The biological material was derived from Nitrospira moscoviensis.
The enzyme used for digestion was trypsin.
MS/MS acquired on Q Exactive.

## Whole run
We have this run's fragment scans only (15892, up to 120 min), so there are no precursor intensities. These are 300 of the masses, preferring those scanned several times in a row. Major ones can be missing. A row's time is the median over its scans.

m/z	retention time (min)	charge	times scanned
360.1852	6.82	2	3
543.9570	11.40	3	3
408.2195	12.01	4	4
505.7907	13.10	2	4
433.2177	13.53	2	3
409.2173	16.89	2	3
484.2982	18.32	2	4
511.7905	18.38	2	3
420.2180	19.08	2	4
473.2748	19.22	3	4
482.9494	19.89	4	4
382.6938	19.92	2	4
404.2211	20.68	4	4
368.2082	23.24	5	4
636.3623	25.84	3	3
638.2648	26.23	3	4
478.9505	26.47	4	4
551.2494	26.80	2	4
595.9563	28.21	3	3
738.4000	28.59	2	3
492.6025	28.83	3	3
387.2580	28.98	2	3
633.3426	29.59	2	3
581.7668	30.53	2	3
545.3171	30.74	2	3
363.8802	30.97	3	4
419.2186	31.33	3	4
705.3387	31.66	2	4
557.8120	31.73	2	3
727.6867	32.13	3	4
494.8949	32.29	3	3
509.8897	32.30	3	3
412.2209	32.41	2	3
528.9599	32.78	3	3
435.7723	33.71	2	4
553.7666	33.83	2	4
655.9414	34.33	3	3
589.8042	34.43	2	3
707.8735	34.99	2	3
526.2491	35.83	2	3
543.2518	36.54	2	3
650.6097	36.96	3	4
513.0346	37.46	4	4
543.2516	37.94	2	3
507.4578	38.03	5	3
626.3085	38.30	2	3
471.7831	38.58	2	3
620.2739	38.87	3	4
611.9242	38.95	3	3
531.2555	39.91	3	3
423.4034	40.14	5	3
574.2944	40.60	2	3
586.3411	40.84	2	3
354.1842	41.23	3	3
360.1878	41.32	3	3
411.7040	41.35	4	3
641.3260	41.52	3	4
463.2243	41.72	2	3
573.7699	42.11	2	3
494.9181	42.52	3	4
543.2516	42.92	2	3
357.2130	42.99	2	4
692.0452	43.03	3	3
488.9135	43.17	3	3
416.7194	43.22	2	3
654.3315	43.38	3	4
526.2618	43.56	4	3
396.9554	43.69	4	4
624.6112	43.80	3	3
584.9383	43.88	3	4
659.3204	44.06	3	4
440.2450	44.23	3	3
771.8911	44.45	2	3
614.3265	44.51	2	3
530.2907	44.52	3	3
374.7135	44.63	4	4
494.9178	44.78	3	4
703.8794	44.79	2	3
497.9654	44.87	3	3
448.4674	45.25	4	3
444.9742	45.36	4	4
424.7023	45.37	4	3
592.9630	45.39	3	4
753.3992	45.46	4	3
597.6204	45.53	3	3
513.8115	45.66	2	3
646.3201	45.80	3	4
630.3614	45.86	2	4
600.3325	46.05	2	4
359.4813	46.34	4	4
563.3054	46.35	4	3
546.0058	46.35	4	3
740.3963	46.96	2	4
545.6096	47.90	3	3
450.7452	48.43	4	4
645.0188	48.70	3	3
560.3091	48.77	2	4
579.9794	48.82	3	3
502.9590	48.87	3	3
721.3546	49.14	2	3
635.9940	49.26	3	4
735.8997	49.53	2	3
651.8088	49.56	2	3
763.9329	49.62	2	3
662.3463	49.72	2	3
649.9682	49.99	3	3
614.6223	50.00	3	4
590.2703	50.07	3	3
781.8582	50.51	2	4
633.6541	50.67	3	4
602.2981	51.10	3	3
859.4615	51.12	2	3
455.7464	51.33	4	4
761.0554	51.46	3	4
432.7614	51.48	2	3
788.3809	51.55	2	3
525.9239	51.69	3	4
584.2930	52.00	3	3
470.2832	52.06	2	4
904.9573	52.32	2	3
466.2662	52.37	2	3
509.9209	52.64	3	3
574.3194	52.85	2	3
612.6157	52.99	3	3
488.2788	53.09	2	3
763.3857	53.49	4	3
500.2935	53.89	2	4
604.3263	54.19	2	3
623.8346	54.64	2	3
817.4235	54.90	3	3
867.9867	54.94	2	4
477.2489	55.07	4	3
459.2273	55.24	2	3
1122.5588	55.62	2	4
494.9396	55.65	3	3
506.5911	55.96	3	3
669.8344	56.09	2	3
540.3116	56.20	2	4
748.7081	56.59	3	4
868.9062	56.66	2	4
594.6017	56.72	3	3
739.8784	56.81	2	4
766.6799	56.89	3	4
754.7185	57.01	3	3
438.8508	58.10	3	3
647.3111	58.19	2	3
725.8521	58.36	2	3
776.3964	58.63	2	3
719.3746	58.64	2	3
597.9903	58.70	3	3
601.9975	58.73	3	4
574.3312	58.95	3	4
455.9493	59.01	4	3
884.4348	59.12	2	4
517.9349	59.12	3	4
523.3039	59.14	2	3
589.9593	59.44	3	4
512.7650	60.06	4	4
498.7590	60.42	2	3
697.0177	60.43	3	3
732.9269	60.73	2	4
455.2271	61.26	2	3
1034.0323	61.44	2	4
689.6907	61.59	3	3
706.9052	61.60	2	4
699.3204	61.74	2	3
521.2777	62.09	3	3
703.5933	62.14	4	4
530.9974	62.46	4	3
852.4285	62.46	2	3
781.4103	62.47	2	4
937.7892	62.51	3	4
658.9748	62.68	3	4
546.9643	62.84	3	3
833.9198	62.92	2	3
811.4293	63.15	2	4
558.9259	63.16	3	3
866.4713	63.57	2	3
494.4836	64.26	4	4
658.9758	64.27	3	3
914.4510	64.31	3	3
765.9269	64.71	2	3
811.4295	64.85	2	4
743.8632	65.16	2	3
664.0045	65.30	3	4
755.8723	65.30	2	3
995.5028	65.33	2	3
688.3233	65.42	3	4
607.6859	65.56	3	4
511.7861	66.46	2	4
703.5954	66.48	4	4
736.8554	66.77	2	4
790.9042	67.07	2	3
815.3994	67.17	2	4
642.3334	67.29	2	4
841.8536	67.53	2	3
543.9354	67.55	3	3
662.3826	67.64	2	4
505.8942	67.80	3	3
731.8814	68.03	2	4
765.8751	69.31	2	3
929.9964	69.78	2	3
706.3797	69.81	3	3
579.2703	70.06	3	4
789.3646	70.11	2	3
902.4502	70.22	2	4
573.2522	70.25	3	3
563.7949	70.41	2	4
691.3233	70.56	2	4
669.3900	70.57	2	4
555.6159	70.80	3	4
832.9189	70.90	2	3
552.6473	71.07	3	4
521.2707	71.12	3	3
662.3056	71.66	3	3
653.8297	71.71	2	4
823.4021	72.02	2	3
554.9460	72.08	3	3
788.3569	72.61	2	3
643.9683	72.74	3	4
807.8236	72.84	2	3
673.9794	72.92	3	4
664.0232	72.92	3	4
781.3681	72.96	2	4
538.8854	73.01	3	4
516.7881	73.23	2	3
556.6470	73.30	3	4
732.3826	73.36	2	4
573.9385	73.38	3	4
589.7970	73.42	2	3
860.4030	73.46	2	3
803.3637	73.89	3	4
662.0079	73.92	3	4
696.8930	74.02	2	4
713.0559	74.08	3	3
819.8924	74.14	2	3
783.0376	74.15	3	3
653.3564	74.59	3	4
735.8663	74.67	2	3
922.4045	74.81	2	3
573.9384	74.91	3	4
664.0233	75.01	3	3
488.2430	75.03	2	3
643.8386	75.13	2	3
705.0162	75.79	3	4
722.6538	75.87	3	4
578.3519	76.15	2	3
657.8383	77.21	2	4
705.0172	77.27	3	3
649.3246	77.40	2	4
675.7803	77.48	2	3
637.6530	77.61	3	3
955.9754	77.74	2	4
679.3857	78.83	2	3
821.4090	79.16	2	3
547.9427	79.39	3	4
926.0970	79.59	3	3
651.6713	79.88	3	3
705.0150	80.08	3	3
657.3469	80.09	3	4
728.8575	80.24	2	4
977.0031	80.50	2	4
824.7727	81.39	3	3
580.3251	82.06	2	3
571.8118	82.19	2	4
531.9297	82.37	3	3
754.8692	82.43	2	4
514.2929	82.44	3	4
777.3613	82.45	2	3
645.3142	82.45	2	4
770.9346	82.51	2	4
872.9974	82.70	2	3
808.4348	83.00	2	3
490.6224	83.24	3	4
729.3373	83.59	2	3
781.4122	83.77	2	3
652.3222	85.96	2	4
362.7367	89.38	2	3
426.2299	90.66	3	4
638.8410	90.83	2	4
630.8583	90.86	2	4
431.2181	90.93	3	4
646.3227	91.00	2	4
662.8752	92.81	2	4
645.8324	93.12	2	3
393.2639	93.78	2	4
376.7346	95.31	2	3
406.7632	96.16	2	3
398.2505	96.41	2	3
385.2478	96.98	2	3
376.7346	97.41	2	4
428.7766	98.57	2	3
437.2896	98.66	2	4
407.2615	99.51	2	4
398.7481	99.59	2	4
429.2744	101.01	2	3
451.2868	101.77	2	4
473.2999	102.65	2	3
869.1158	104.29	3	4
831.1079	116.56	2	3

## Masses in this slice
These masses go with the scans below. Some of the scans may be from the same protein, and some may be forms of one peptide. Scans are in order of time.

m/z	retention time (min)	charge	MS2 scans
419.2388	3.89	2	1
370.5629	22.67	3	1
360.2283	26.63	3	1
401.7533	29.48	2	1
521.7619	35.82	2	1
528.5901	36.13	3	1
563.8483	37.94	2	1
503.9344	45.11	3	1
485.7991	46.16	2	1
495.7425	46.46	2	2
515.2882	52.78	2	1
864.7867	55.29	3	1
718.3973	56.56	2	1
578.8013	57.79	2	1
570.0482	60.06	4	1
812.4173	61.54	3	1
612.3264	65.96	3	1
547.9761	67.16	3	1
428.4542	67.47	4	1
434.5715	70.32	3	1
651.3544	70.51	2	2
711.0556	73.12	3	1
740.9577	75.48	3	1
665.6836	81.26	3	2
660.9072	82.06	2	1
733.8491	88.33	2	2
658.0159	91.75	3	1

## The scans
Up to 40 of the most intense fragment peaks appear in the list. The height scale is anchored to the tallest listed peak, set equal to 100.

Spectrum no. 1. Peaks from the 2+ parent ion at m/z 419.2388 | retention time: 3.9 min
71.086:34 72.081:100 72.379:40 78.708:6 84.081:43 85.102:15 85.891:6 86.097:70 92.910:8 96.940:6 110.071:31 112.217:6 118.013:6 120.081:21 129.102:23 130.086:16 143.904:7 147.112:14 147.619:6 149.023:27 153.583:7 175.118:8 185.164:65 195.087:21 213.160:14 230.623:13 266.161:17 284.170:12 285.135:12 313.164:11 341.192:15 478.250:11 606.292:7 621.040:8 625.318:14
Peptide matches:
* VLFHGHK (99%)
Protein: Uncharacterized protein (NITMOv2_1154, A0A0K2G9G9)
Interpreted peaks: 72.081 imm(V) | 84.081 imm(K-NH3) | 86.097 imm(L/I) | 110.071 imm(H) | 120.081 imm(F) | 129.102 y1-H2O | 130.086 y1-NH3 | 147.112 y1 | 185.164 a2 | 195.087 int. HG | 213.160 b2 | 266.161 y2-H2O | 284.170 y2 | 285.135 int. FH | 313.164 y5++ | 341.192 y3 | 478.250 y4 | 625.318 y5

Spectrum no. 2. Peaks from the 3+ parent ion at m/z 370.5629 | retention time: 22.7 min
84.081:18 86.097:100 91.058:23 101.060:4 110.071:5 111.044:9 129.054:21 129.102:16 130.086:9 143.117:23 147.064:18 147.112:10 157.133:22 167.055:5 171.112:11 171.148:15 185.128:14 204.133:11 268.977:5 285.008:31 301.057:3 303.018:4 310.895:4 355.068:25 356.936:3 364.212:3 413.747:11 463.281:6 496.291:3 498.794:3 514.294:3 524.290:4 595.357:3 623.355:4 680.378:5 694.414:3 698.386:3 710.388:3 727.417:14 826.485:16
Peptide matches:
* IAVVGRPNVGK (99%)
Protein: GTPase Der (der, A0A0K2GJ36)
Interpreted peaks: 84.081 imm(K-NH3) | 86.097 imm(L/I) | 129.102 y1-H2O | 130.086 y1-NH3 | 143.117 int. AV-CO | 147.112 y1 | 157.133 a2 | 171.112 int. AV | 185.128 b2 | 204.133 y2 | 364.212 y7++ | 413.747 y8++ | 463.281 y9++ | 498.794 y10++ | 514.294 y5 | 710.388 y7-NH3 | 727.417 y7 | 826.485 y8

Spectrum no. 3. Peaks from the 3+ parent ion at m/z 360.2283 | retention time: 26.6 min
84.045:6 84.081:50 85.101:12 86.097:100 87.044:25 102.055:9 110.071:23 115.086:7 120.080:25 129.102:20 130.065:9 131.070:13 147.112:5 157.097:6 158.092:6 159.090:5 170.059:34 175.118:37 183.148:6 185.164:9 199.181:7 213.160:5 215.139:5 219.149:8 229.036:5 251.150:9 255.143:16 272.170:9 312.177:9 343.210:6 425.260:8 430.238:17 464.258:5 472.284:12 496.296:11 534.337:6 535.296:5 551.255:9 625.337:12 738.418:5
Peptide matches:
* KVLLEALHR (99%)
Protein: Sigma-54 dependent transcriptional regulator (NITMOv2_2895, A0A0K2GEB8)
Interpreted peaks: 84.045 imm(E-H2O) | 84.081 imm(K-NH3) | 86.097 imm(L/I) | 102.055 imm(E) | 110.071 imm(H) | 158.092 y1-NH3 | 175.118 y1 | 312.177 y2 | 425.260 y3 | 496.296 y4 | 625.337 y5 | 738.418 y6

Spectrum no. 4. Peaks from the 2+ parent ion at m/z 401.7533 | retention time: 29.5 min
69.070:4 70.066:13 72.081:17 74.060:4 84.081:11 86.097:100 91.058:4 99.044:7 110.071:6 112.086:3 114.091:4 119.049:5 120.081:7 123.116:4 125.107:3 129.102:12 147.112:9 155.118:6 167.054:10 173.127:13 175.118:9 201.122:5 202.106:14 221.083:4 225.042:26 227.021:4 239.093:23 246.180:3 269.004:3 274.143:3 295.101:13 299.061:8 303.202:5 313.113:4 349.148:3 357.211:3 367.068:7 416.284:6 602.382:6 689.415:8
Peptide matches:
* LSSVLGVK (99%)
Protein: tRNA pseudouridine synthase D (truD, A0A0K2G7H7)
Interpreted peaks: 72.081 imm(V) | 84.081 imm(K-NH3) | 86.097 imm(L/I) | 129.102 y1-H2O | 147.112 y1 | 173.127 a2 | 201.122 b2 | 246.180 y2 | 303.202 y3 | 357.211 int. SVLG | 416.284 y4 | 602.382 y6 | 689.415 y7

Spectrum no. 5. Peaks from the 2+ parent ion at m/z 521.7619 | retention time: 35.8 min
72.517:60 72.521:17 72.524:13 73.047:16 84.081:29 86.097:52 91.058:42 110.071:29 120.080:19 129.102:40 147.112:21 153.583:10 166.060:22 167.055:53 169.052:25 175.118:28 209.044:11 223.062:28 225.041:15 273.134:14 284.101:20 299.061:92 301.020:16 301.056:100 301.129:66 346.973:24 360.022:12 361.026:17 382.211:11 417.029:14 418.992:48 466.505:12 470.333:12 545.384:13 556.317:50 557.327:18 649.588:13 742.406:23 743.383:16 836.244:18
Peptide matches:
* YHWPGNIR (90%)
Protein: Sigma-54 dependent transcriptional regulator (NITMOv2_2895, A0A0K2GEB8)
Interpreted peaks: 86.097 imm(L/I) | 110.071 imm(H) | 175.118 y1 | 273.134 a2 | 301.129 b2 | 382.211 int. PGNI | 556.317 y5 | 742.406 y6

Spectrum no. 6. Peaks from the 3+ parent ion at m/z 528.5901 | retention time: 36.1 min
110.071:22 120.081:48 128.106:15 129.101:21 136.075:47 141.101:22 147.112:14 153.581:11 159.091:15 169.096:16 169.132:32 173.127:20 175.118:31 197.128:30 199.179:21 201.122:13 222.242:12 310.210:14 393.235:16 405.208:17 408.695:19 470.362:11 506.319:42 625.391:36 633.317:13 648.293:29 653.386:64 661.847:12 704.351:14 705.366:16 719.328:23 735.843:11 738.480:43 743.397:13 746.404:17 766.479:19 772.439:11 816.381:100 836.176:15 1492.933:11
Peptide matches:
* VTWMGHEPVTAGNGK (60%)
Protein: Sigma-54 dependent transcriptional regulator (NITMOv2_2895, A0A0K2GEB8), if the peptide is right
Interpreted peaks: 110.071 imm(H) | 129.101 y1-H2O | 147.112 y1 | 159.091 imm(W) | 173.127 a2 | 201.122 b2 | 719.328 b14++ | 743.397 y8
Apparently also in the isolation window: RHVLFIPANETER [z=3] - 175.118 y1 | 393.235 b3 | 405.208 y3 | 506.319 b4 | 648.293 y5 | 653.386 b5 | 816.381 y7

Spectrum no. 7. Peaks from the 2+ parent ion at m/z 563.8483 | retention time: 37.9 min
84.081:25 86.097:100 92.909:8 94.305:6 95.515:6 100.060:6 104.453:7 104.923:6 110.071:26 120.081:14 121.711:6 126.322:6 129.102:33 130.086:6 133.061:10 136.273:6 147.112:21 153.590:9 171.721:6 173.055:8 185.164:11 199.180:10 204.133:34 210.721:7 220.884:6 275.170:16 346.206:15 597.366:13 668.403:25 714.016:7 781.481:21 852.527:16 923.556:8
Peptide matches:
* RVILDAIAAGK (99%)
Protein: Homoserine dehydrogenase (hom, A0A0K2GJN8)
Interpreted peaks: 84.081 imm(K-NH3) | 86.097 imm(L/I) | 129.102 y1-H2O | 130.086 y1-NH3 | 147.112 y1 | 204.133 y2 | 275.170 y3 | 346.206 y4 | 597.366 b5 | 668.403 b6 | 781.481 b7 | 852.527 b8 | 923.556 b9

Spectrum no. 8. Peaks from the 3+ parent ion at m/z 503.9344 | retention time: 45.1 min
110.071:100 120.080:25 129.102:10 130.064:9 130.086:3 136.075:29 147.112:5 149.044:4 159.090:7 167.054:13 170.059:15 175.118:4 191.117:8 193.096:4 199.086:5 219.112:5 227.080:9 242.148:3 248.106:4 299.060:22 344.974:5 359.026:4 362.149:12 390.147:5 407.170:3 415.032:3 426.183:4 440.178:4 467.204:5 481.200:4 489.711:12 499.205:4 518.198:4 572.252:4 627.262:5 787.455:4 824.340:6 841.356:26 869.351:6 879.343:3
Peptide matches:
* KVWAIAYETTEAK (60%)
Protein: Alanine dehydrogenase (ald, A0A0K2G9F4), if the peptide is right
Interpreted peaks: 129.102 y1-H2O | 130.086 y1-NH3 | 136.075 imm(Y) | 147.112 y1 | 159.090 imm(W)

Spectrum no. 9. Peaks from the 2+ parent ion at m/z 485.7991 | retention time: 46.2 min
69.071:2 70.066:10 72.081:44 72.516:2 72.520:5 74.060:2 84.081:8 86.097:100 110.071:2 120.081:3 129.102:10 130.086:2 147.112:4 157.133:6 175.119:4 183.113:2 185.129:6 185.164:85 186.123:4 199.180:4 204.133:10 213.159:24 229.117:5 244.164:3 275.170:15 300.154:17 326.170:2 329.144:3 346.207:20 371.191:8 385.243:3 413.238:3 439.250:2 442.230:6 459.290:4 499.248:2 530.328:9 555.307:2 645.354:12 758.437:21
Relative to scan 7, the neutral mass is about 156.10 Da lighter. The peaks in common include scan 7's y1, y2, y3 and y4.
Peptide matches:
* VILDAIAAGK (99%)
Protein: Homoserine dehydrogenase (hom, A0A0K2GJN8)
Interpreted peaks: 72.081 imm(V) | 84.081 imm(K-NH3) | 86.097 imm(L/I) | 129.102 y1-H2O | 130.086 y1-NH3 | 147.112 y1 | 157.133 int. AI-CO | 185.129 int. AI | 185.164 a2 | 186.123 y2-H2O | 204.133 y2 | 213.159 b2 | 229.117 int. LD | 275.170 y3 | 300.154 int. LDA | 346.207 y4 | 371.191 int. DAIA | 413.238 int. ILDA | 459.290 y5 | 530.328 y6 | 645.354 y7 | 758.437 y8

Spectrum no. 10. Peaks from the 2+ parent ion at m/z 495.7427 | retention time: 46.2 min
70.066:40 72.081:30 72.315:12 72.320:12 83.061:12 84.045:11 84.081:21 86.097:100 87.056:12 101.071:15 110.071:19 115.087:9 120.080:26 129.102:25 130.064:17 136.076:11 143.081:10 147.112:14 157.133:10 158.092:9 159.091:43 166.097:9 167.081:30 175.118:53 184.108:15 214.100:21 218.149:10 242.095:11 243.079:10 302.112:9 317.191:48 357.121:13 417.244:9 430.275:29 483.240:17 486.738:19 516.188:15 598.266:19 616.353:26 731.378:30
Peptide matches:
* QMDWIAAR (99%)
Protein: Cysteine-rich CWC (NITMOv2_1833, A0A0K2GBD0)
Interpreted peaks: 84.045 imm(Q-NH3) | 86.097 imm(L/I) | 101.071 a1 | 115.087 int. AA-CO | 143.081 int. AA | 158.092 y1-NH3 | 159.091 imm(W) | 175.118 y1 | 242.095 b2-H2O | 243.079 b2-NH3 | 302.112 int. DW | 317.191 y3 | 357.121 b3-H2O | 430.275 y4 | 486.738 precursor-H2O++ | 616.353 y5 | 731.378 y6

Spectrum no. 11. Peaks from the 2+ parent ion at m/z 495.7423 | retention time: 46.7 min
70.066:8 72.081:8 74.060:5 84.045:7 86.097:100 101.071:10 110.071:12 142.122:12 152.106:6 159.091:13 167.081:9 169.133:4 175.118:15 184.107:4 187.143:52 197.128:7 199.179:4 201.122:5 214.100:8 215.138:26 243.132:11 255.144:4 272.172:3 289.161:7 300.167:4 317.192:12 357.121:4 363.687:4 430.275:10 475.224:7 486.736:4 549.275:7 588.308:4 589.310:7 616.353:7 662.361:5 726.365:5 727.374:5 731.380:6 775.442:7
Same precursor as scan 10 and at about the same time. Shared peaks include scan 10's y1, y3, y4, y5 and y6.
Peptide matches:
* QMDWIAAR (99%)
Protein: Cysteine-rich CWC (NITMOv2_1833, A0A0K2GBD0)
Interpreted peaks: 84.045 imm(Q-NH3) | 86.097 imm(L/I) | 101.071 a1 | 159.091 imm(W) | 175.118 y1 | 300.167 y3-NH3 | 317.192 y3 | 357.121 b3-H2O | 430.275 y4 | 486.736 precursor-H2O++ | 616.353 y5 | 731.380 y6

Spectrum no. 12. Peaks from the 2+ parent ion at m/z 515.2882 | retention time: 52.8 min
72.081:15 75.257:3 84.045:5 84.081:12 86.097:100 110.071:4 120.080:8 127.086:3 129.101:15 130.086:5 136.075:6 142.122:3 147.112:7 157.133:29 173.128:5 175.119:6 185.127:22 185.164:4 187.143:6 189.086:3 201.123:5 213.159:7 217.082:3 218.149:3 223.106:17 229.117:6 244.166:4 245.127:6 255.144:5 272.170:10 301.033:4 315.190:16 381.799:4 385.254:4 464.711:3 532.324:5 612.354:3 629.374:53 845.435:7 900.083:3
Peptide matches:
* IATDPFLPR (99%)
Protein: Lipoprotein (NITMOv2_0999, A0A0K2G8Z2)
Interpreted peaks: 86.097 imm(L/I) | 120.080 imm(F) | 157.133 a2 | 175.119 y1 | 185.127 b2 | 189.086 int. TD-CO | 217.082 int. TD | 245.127 int. PF | 255.144 y2-NH3 | 272.170 y2 | 315.190 y5++ | 385.254 y3 | 532.324 y4 | 629.374 y5

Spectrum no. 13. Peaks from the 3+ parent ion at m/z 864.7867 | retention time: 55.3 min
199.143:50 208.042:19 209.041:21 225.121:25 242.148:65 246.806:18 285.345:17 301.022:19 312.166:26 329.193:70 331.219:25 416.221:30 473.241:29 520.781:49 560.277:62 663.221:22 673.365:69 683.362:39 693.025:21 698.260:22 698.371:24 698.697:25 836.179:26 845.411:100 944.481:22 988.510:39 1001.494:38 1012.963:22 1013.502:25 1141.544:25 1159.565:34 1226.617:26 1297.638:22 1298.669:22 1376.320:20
Peptide matches:
* VVVSDVPGTTRDPIDSLVTHGDRR with an M+1 precursor (60%)
Protein: GTPase Der (der, A0A0K2GJ36), if the peptide is right
Interpreted peaks: 199.143 b2 | 331.219 y2 | 520.781 y9++ | 683.362 y12++ | 1226.617 b12

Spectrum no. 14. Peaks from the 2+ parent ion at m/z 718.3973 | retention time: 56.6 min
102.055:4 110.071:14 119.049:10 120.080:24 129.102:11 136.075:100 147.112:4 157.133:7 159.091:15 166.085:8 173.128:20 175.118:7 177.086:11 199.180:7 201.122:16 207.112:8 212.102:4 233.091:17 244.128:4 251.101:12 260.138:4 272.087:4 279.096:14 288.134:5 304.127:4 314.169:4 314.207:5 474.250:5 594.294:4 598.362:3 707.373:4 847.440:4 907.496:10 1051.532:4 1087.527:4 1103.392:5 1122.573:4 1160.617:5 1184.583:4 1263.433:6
Peptide matches:
* SILAGRPPDPVGVSA (90%)
Protein: Putative Wzy family polymerase, exosortase system type 1 associated (NITMOv2_3381, A0A0K2GFN4)
Interpreted peaks: 173.128 a2 | 177.086 y2 | 201.122 b2 | 314.207 b3 | 598.362 b6 | 907.496 b9 | 1122.573 y12

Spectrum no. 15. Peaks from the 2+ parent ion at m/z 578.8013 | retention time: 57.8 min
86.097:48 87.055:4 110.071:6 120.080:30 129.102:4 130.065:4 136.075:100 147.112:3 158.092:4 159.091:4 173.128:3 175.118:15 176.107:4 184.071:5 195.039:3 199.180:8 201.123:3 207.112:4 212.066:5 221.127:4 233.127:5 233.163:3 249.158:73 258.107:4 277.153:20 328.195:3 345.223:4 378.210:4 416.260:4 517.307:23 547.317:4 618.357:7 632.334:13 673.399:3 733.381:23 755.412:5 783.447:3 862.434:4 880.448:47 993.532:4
Peptide matches:
* YLFTDTAGIR (99%)
Protein: GTPase Der (der, A0A0K2GJ36)
Interpreted peaks: 86.097 imm(L/I) | 120.080 imm(F) | 136.075 imm(Y) | 158.092 y1-NH3 | 175.118 y1 | 249.158 a2 | 277.153 b2 | 328.195 y3-NH3 | 345.223 y3 | 416.260 y4 | 517.307 y5 | 632.334 y6 | 733.381 y7 | 862.434 y8-H2O | 880.448 y8 | 993.532 y9

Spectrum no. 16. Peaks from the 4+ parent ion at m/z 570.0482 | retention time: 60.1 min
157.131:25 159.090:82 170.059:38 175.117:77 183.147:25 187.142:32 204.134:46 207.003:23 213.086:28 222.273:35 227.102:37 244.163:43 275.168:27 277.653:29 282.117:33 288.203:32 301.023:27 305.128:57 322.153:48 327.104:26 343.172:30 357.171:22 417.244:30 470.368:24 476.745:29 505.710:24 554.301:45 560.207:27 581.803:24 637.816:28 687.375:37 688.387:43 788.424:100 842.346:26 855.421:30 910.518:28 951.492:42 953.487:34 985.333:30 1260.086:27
Peptide matches:
* SGHYDLRPPATLIETAHELR with an M+1 precursor (90%)
Protein: 3-oxoacyl-[acyl-carrier-protein] synthase 2 (fabF, A0A0K2G7X6)
Interpreted peaks: 175.117 y1 | 277.653 y4++ | 282.117 b3 | 288.203 y2 | 417.244 y3 | 554.301 y4 | 560.207 b5 | 855.421 y7 | 951.492 y8-NH3

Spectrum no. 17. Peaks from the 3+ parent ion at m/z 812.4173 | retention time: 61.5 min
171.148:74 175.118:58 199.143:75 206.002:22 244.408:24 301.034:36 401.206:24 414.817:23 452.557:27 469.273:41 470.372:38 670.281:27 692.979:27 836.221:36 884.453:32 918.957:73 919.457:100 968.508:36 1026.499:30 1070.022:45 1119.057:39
Peptide matches:
* VVVSDVPGTTRDPIDSLVTHGDR (60%)
Protein: GTPase Der (der, A0A0K2GJ36), if the peptide is right
Interpreted peaks: 171.148 a2 | 175.118 y1 | 199.143 b2 | 884.453 y8 | 918.957 y17++ | 919.457 y17++ isotope | 1119.057 y21++

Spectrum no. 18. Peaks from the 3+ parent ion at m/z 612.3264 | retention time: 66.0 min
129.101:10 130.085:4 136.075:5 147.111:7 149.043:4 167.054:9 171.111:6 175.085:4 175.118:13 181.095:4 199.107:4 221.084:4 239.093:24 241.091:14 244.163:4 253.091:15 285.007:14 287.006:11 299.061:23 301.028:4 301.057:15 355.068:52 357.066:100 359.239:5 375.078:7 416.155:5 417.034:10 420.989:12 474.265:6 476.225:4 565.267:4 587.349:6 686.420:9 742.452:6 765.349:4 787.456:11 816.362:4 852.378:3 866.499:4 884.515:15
Peptide matches:
* EVAGHAAESVPTVLDALR (99%)
Protein: tRNA pseudouridine synthase D (truD, A0A0K2G7H7)
Interpreted peaks: 175.118 y1 | 359.239 y3 | 474.265 y4 | 476.225 b10++ | 565.267 b6 | 587.349 y5 | 686.420 y6 | 765.349 b8 | 787.456 y7 | 852.378 b9 | 866.499 y8-H2O | 884.515 y8

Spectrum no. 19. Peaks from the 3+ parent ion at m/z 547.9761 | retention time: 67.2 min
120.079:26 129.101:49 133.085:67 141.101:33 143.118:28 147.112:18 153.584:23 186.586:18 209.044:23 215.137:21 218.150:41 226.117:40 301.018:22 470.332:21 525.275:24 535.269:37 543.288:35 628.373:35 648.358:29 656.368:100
Peptide matches:
* DRGITLPAGLLTTDAK (90%)
Protein: Homoserine dehydrogenase (hom, A0A0K2GJN8)
Interpreted peaks: 129.101 y1-H2O | 147.112 y1 | 215.137 int. IT | 218.150 y2 | 226.117 int. PAG | 525.275 b5-H2O | 535.269 y5 | 543.288 b5 | 628.373 a6 | 648.358 y6 | 656.368 b6

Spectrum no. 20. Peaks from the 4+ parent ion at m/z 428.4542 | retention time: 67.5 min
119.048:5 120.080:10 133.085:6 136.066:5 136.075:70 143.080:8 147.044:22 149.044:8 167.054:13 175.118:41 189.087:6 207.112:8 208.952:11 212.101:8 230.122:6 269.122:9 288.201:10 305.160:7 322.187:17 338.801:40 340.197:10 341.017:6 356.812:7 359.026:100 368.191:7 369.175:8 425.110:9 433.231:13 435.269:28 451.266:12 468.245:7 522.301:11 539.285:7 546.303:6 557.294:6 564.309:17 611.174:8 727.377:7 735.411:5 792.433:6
Peptide matches: none found

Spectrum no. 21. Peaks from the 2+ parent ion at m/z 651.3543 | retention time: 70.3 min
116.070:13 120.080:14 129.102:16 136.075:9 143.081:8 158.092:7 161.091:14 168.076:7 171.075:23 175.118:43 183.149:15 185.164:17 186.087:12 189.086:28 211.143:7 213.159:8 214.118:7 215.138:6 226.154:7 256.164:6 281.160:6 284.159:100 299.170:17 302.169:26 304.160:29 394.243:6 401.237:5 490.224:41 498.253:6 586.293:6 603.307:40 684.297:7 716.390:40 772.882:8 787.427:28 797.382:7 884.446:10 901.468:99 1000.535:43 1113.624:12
Peptide matches:
* STLVNALLGEER (99%)
Protein: GTPase Der (der, A0A0K2GJ36)
Interpreted peaks: 158.092 y1-NH3 | 161.091 a2 | 171.075 b2-H2O | 175.118 y1 | 185.164 int. LV-CO | 186.087 int. NA | 189.086 b2 | 213.159 int. LV | 214.118 int. VN | 215.138 int. TL | 284.159 b3-H2O | 299.170 int. NAL | 302.169 b3 | 304.160 y2 | 401.237 b4 | 490.224 y4 | 498.253 b5-NH3 | 603.307 y5 | 716.390 y6 | 787.427 y7 | 884.446 y8-NH3 | 901.468 y8 | 1000.535 y9 | 1113.624 y10

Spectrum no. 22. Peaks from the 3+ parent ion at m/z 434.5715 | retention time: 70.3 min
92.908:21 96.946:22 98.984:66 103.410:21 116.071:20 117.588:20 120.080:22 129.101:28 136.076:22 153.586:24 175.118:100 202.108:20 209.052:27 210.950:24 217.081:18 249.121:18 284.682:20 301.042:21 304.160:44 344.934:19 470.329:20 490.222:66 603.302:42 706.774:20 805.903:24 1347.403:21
Same neutral mass as scan 21, at another charge and at about the same time. The peaks in common include that scan's y1, y2, y4 and y5.
Peptide matches:
* STLVNALLGEER (90%)
Protein: GTPase Der (der, A0A0K2GJ36)
Interpreted peaks: 175.118 y1 | 304.160 y2 | 490.222 y4 | 603.302 y5

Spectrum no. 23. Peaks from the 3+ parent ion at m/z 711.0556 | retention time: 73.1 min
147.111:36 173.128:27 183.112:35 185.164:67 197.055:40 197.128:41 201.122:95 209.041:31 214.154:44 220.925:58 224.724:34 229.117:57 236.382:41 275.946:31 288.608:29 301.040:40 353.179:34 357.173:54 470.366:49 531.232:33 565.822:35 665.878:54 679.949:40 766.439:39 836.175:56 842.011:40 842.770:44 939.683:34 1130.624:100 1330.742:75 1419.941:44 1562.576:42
Peptide matches:
* VEQLETVTVGQIERPFGVK with an M+2 precursor (85%)
Protein: Ribosome maturation factor RimM (rimM, A0A0K2GG81)
Interpreted peaks: 147.111 y1 | 201.122 a2 | 229.117 b2 | 357.173 b3 | 565.822 y10++ | 665.878 y12++ | 1130.624 y10 | 1330.742 y12

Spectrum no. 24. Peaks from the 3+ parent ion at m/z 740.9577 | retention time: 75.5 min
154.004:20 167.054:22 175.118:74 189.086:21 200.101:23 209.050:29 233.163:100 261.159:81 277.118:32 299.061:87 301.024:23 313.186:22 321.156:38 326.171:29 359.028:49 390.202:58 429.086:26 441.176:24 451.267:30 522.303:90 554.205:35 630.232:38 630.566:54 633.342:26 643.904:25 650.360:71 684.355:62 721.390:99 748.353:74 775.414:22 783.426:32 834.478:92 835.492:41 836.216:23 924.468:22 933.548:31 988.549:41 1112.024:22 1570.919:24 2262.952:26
Peptide matches: unassigned

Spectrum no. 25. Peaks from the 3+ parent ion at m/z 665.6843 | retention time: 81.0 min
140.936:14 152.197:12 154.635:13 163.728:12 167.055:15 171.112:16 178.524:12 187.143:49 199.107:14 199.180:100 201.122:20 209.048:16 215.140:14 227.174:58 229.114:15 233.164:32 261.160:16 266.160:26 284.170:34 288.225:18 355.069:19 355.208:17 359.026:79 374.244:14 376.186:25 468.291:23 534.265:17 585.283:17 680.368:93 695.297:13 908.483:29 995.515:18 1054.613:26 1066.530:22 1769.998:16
Peptide matches:
* ILFLDEPTASLDPDIAHK (90%)
Protein: ABC-type transport system, ATP-binding component (NITMOv2_3673, A0A0K2GGH9)
Interpreted peaks: 171.112 int. PT-CO | 199.107 int. PT | 199.180 a2 | 201.122 int. SL | 227.174 b2 | 233.164 int. LF-CO | 261.160 int. LF | 266.160 y2-H2O | 284.170 y2 | 355.208 y3 | 374.244 b3 | 376.186 int. FLD | 468.291 y4 | 534.265 int. PDIAH | 585.283 int. PTASLD | 680.368 y6 | 908.483 y8 | 995.515 y9

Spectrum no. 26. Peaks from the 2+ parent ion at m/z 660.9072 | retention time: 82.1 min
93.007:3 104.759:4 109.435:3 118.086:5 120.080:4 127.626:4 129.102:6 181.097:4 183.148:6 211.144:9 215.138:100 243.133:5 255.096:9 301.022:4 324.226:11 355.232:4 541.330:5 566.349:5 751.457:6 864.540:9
Peptide matches:
* AKEIVPLLLEPV (90%)
Protein: NAD-dependent protein deacylase (cobB, A0A0K2GD46)
Interpreted peaks: 118.086 y1 | 183.148 int. PL-CO | 211.144 int. PL | 215.138 y2 | 243.133 int. EI | 324.226 int. PLL | 541.330 b5 | 566.349 int. PLLLE | 751.457 b7 | 864.540 b8

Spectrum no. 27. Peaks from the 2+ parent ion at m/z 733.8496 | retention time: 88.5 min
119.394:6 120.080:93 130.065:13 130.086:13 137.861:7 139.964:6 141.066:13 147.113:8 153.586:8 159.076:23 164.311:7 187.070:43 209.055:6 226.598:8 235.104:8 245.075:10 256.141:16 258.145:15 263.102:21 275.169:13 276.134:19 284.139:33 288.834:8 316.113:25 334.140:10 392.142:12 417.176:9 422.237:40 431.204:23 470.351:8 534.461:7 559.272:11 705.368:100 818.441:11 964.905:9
Peptide matches:
* GEFDEAIPWFQK (99%)
Protein: Tetratricopeptide repeat protein (NITMOv2_0946, A0A0K2G8W4)
Interpreted peaks: 120.080 imm(F) | 130.086 y1-NH3 | 147.113 y1 | 159.076 a2 | 187.070 b2 | 235.104 int. FD-CO | 245.075 int. DE | 256.141 int. PW-CO | 258.145 y2-NH3 | 263.102 int. FD | 275.169 y2 | 276.134 int. FQ | 284.139 int. PW | 316.113 int. DEA | 334.140 b3 | 392.142 int. EFD | 422.237 y3 | 431.204 int. PWF | 705.368 y5 | 818.441 y6

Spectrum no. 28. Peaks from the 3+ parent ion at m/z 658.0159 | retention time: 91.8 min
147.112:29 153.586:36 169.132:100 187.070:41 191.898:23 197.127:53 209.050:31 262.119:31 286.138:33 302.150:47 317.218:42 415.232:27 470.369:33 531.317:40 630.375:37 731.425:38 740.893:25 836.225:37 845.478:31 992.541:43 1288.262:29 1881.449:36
Peptide matches:
* AGQEVEGIPVFNTVVDAVK (90%)
Protein: Succinate--CoA ligase [ADP-forming] subunit alpha (sucD, A0A0K2G850)
Interpreted peaks: 147.112 y1 | 286.138 int. VEG | 317.218 y3 | 531.317 y5 | 630.375 y6 | 731.425 y7 | 845.478 y8 | 992.541 y9

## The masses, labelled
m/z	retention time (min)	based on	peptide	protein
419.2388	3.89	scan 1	VLFHGHK	Uncharacterized protein (A0A0K2G9G9)
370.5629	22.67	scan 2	IAVVGRPNVGK	der
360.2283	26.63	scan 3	KVLLEALHR	Sigma-54 dependent transcriptional regulator (A0A0K2GEB8)
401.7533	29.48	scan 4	LSSVLGVK	truD
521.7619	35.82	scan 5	YHWPGNIR	Sigma-54 dependent transcriptional regulator (A0A0K2GEB8)
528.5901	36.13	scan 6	VTWMGHEPVTAGNGK (uncertain)	Sigma-54 dependent transcriptional regulator (A0A0K2GEB8), if the peptide is right
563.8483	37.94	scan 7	RVILDAIAAGK	hom
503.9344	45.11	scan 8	KVWAIAYETTEAK (uncertain)	ald, if the peptide is right
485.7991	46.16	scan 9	VILDAIAAGK	hom
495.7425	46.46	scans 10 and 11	QMDWIAAR	Cysteine-rich CWC (A0A0K2GBD0)
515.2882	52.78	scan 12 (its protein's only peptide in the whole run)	IATDPFLPR	Lipoprotein (A0A0K2G8Z2) (rests on one peptide)
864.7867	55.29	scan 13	VVVSDVPGTTRDPIDSLVTHGDRR with an M+1 precursor (uncertain)	der, if the peptide is right
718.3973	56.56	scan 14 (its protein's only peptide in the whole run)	SILAGRPPDPVGVSA	Putative Wzy family polymerase, exosortase system type 1 associated (A0A0K2GFN4) (rests on one peptide)
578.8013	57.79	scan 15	YLFTDTAGIR	der
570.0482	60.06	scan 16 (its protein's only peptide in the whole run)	SGHYDLRPPATLIETAHELR with an M+1 precursor	fabF (rests on one peptide)
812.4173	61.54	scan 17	VVVSDVPGTTRDPIDSLVTHGDR (uncertain)	der, if the peptide is right
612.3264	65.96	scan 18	EVAGHAAESVPTVLDALR	truD
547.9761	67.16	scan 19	DRGITLPAGLLTTDAK	hom
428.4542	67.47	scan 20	unknown	-
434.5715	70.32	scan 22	STLVNALLGEER	der
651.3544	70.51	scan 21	STLVNALLGEER	der
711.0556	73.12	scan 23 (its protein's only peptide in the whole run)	VEQLETVTVGQIERPFGVK with an M+2 precursor	rimM (rests on one peptide)
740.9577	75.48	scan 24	unknown	-
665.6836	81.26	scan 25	ILFLDEPTASLDPDIAHK	ABC-type transport system, ATP-binding component (A0A0K2GGH9)
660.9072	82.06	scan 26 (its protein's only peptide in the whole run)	AKEIVPLLLEPV	cobB (rests on one peptide)
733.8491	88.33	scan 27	GEFDEAIPWFQK	Tetratricopeptide repeat protein (A0A0K2G8W4)
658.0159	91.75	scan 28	AGQEVEGIPVFNTVVDAVK	sucD

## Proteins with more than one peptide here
- Scans 2, 15, 21 and 22: 3 peptides of GTPase Der (der, A0A0K2GJ36). These scans cover residues 190-212 and 237-246 of its 450 residues. Scans 13 and 17 may belong here too.
- Scans 3 and 5: 2 peptides of Sigma-54 dependent transcriptional regulator (NITMOv2_2895, A0A0K2GEB8). These scans cover residues 365-372 and 426-434 of its 478 residues. Scan 6 may belong here too.
- Scans 4 and 18: 2 peptides of tRNA pseudouridine synthase D (truD, A0A0K2G7H7). These scans cover residues 76-83 and 151-168 of its 362 residues.
- Scans 7, 9 and 19: 3 peptides of Homoserine dehydrogenase (hom, A0A0K2GJN8). These scans cover residues 51-66 and 89-99 of its 437 residues.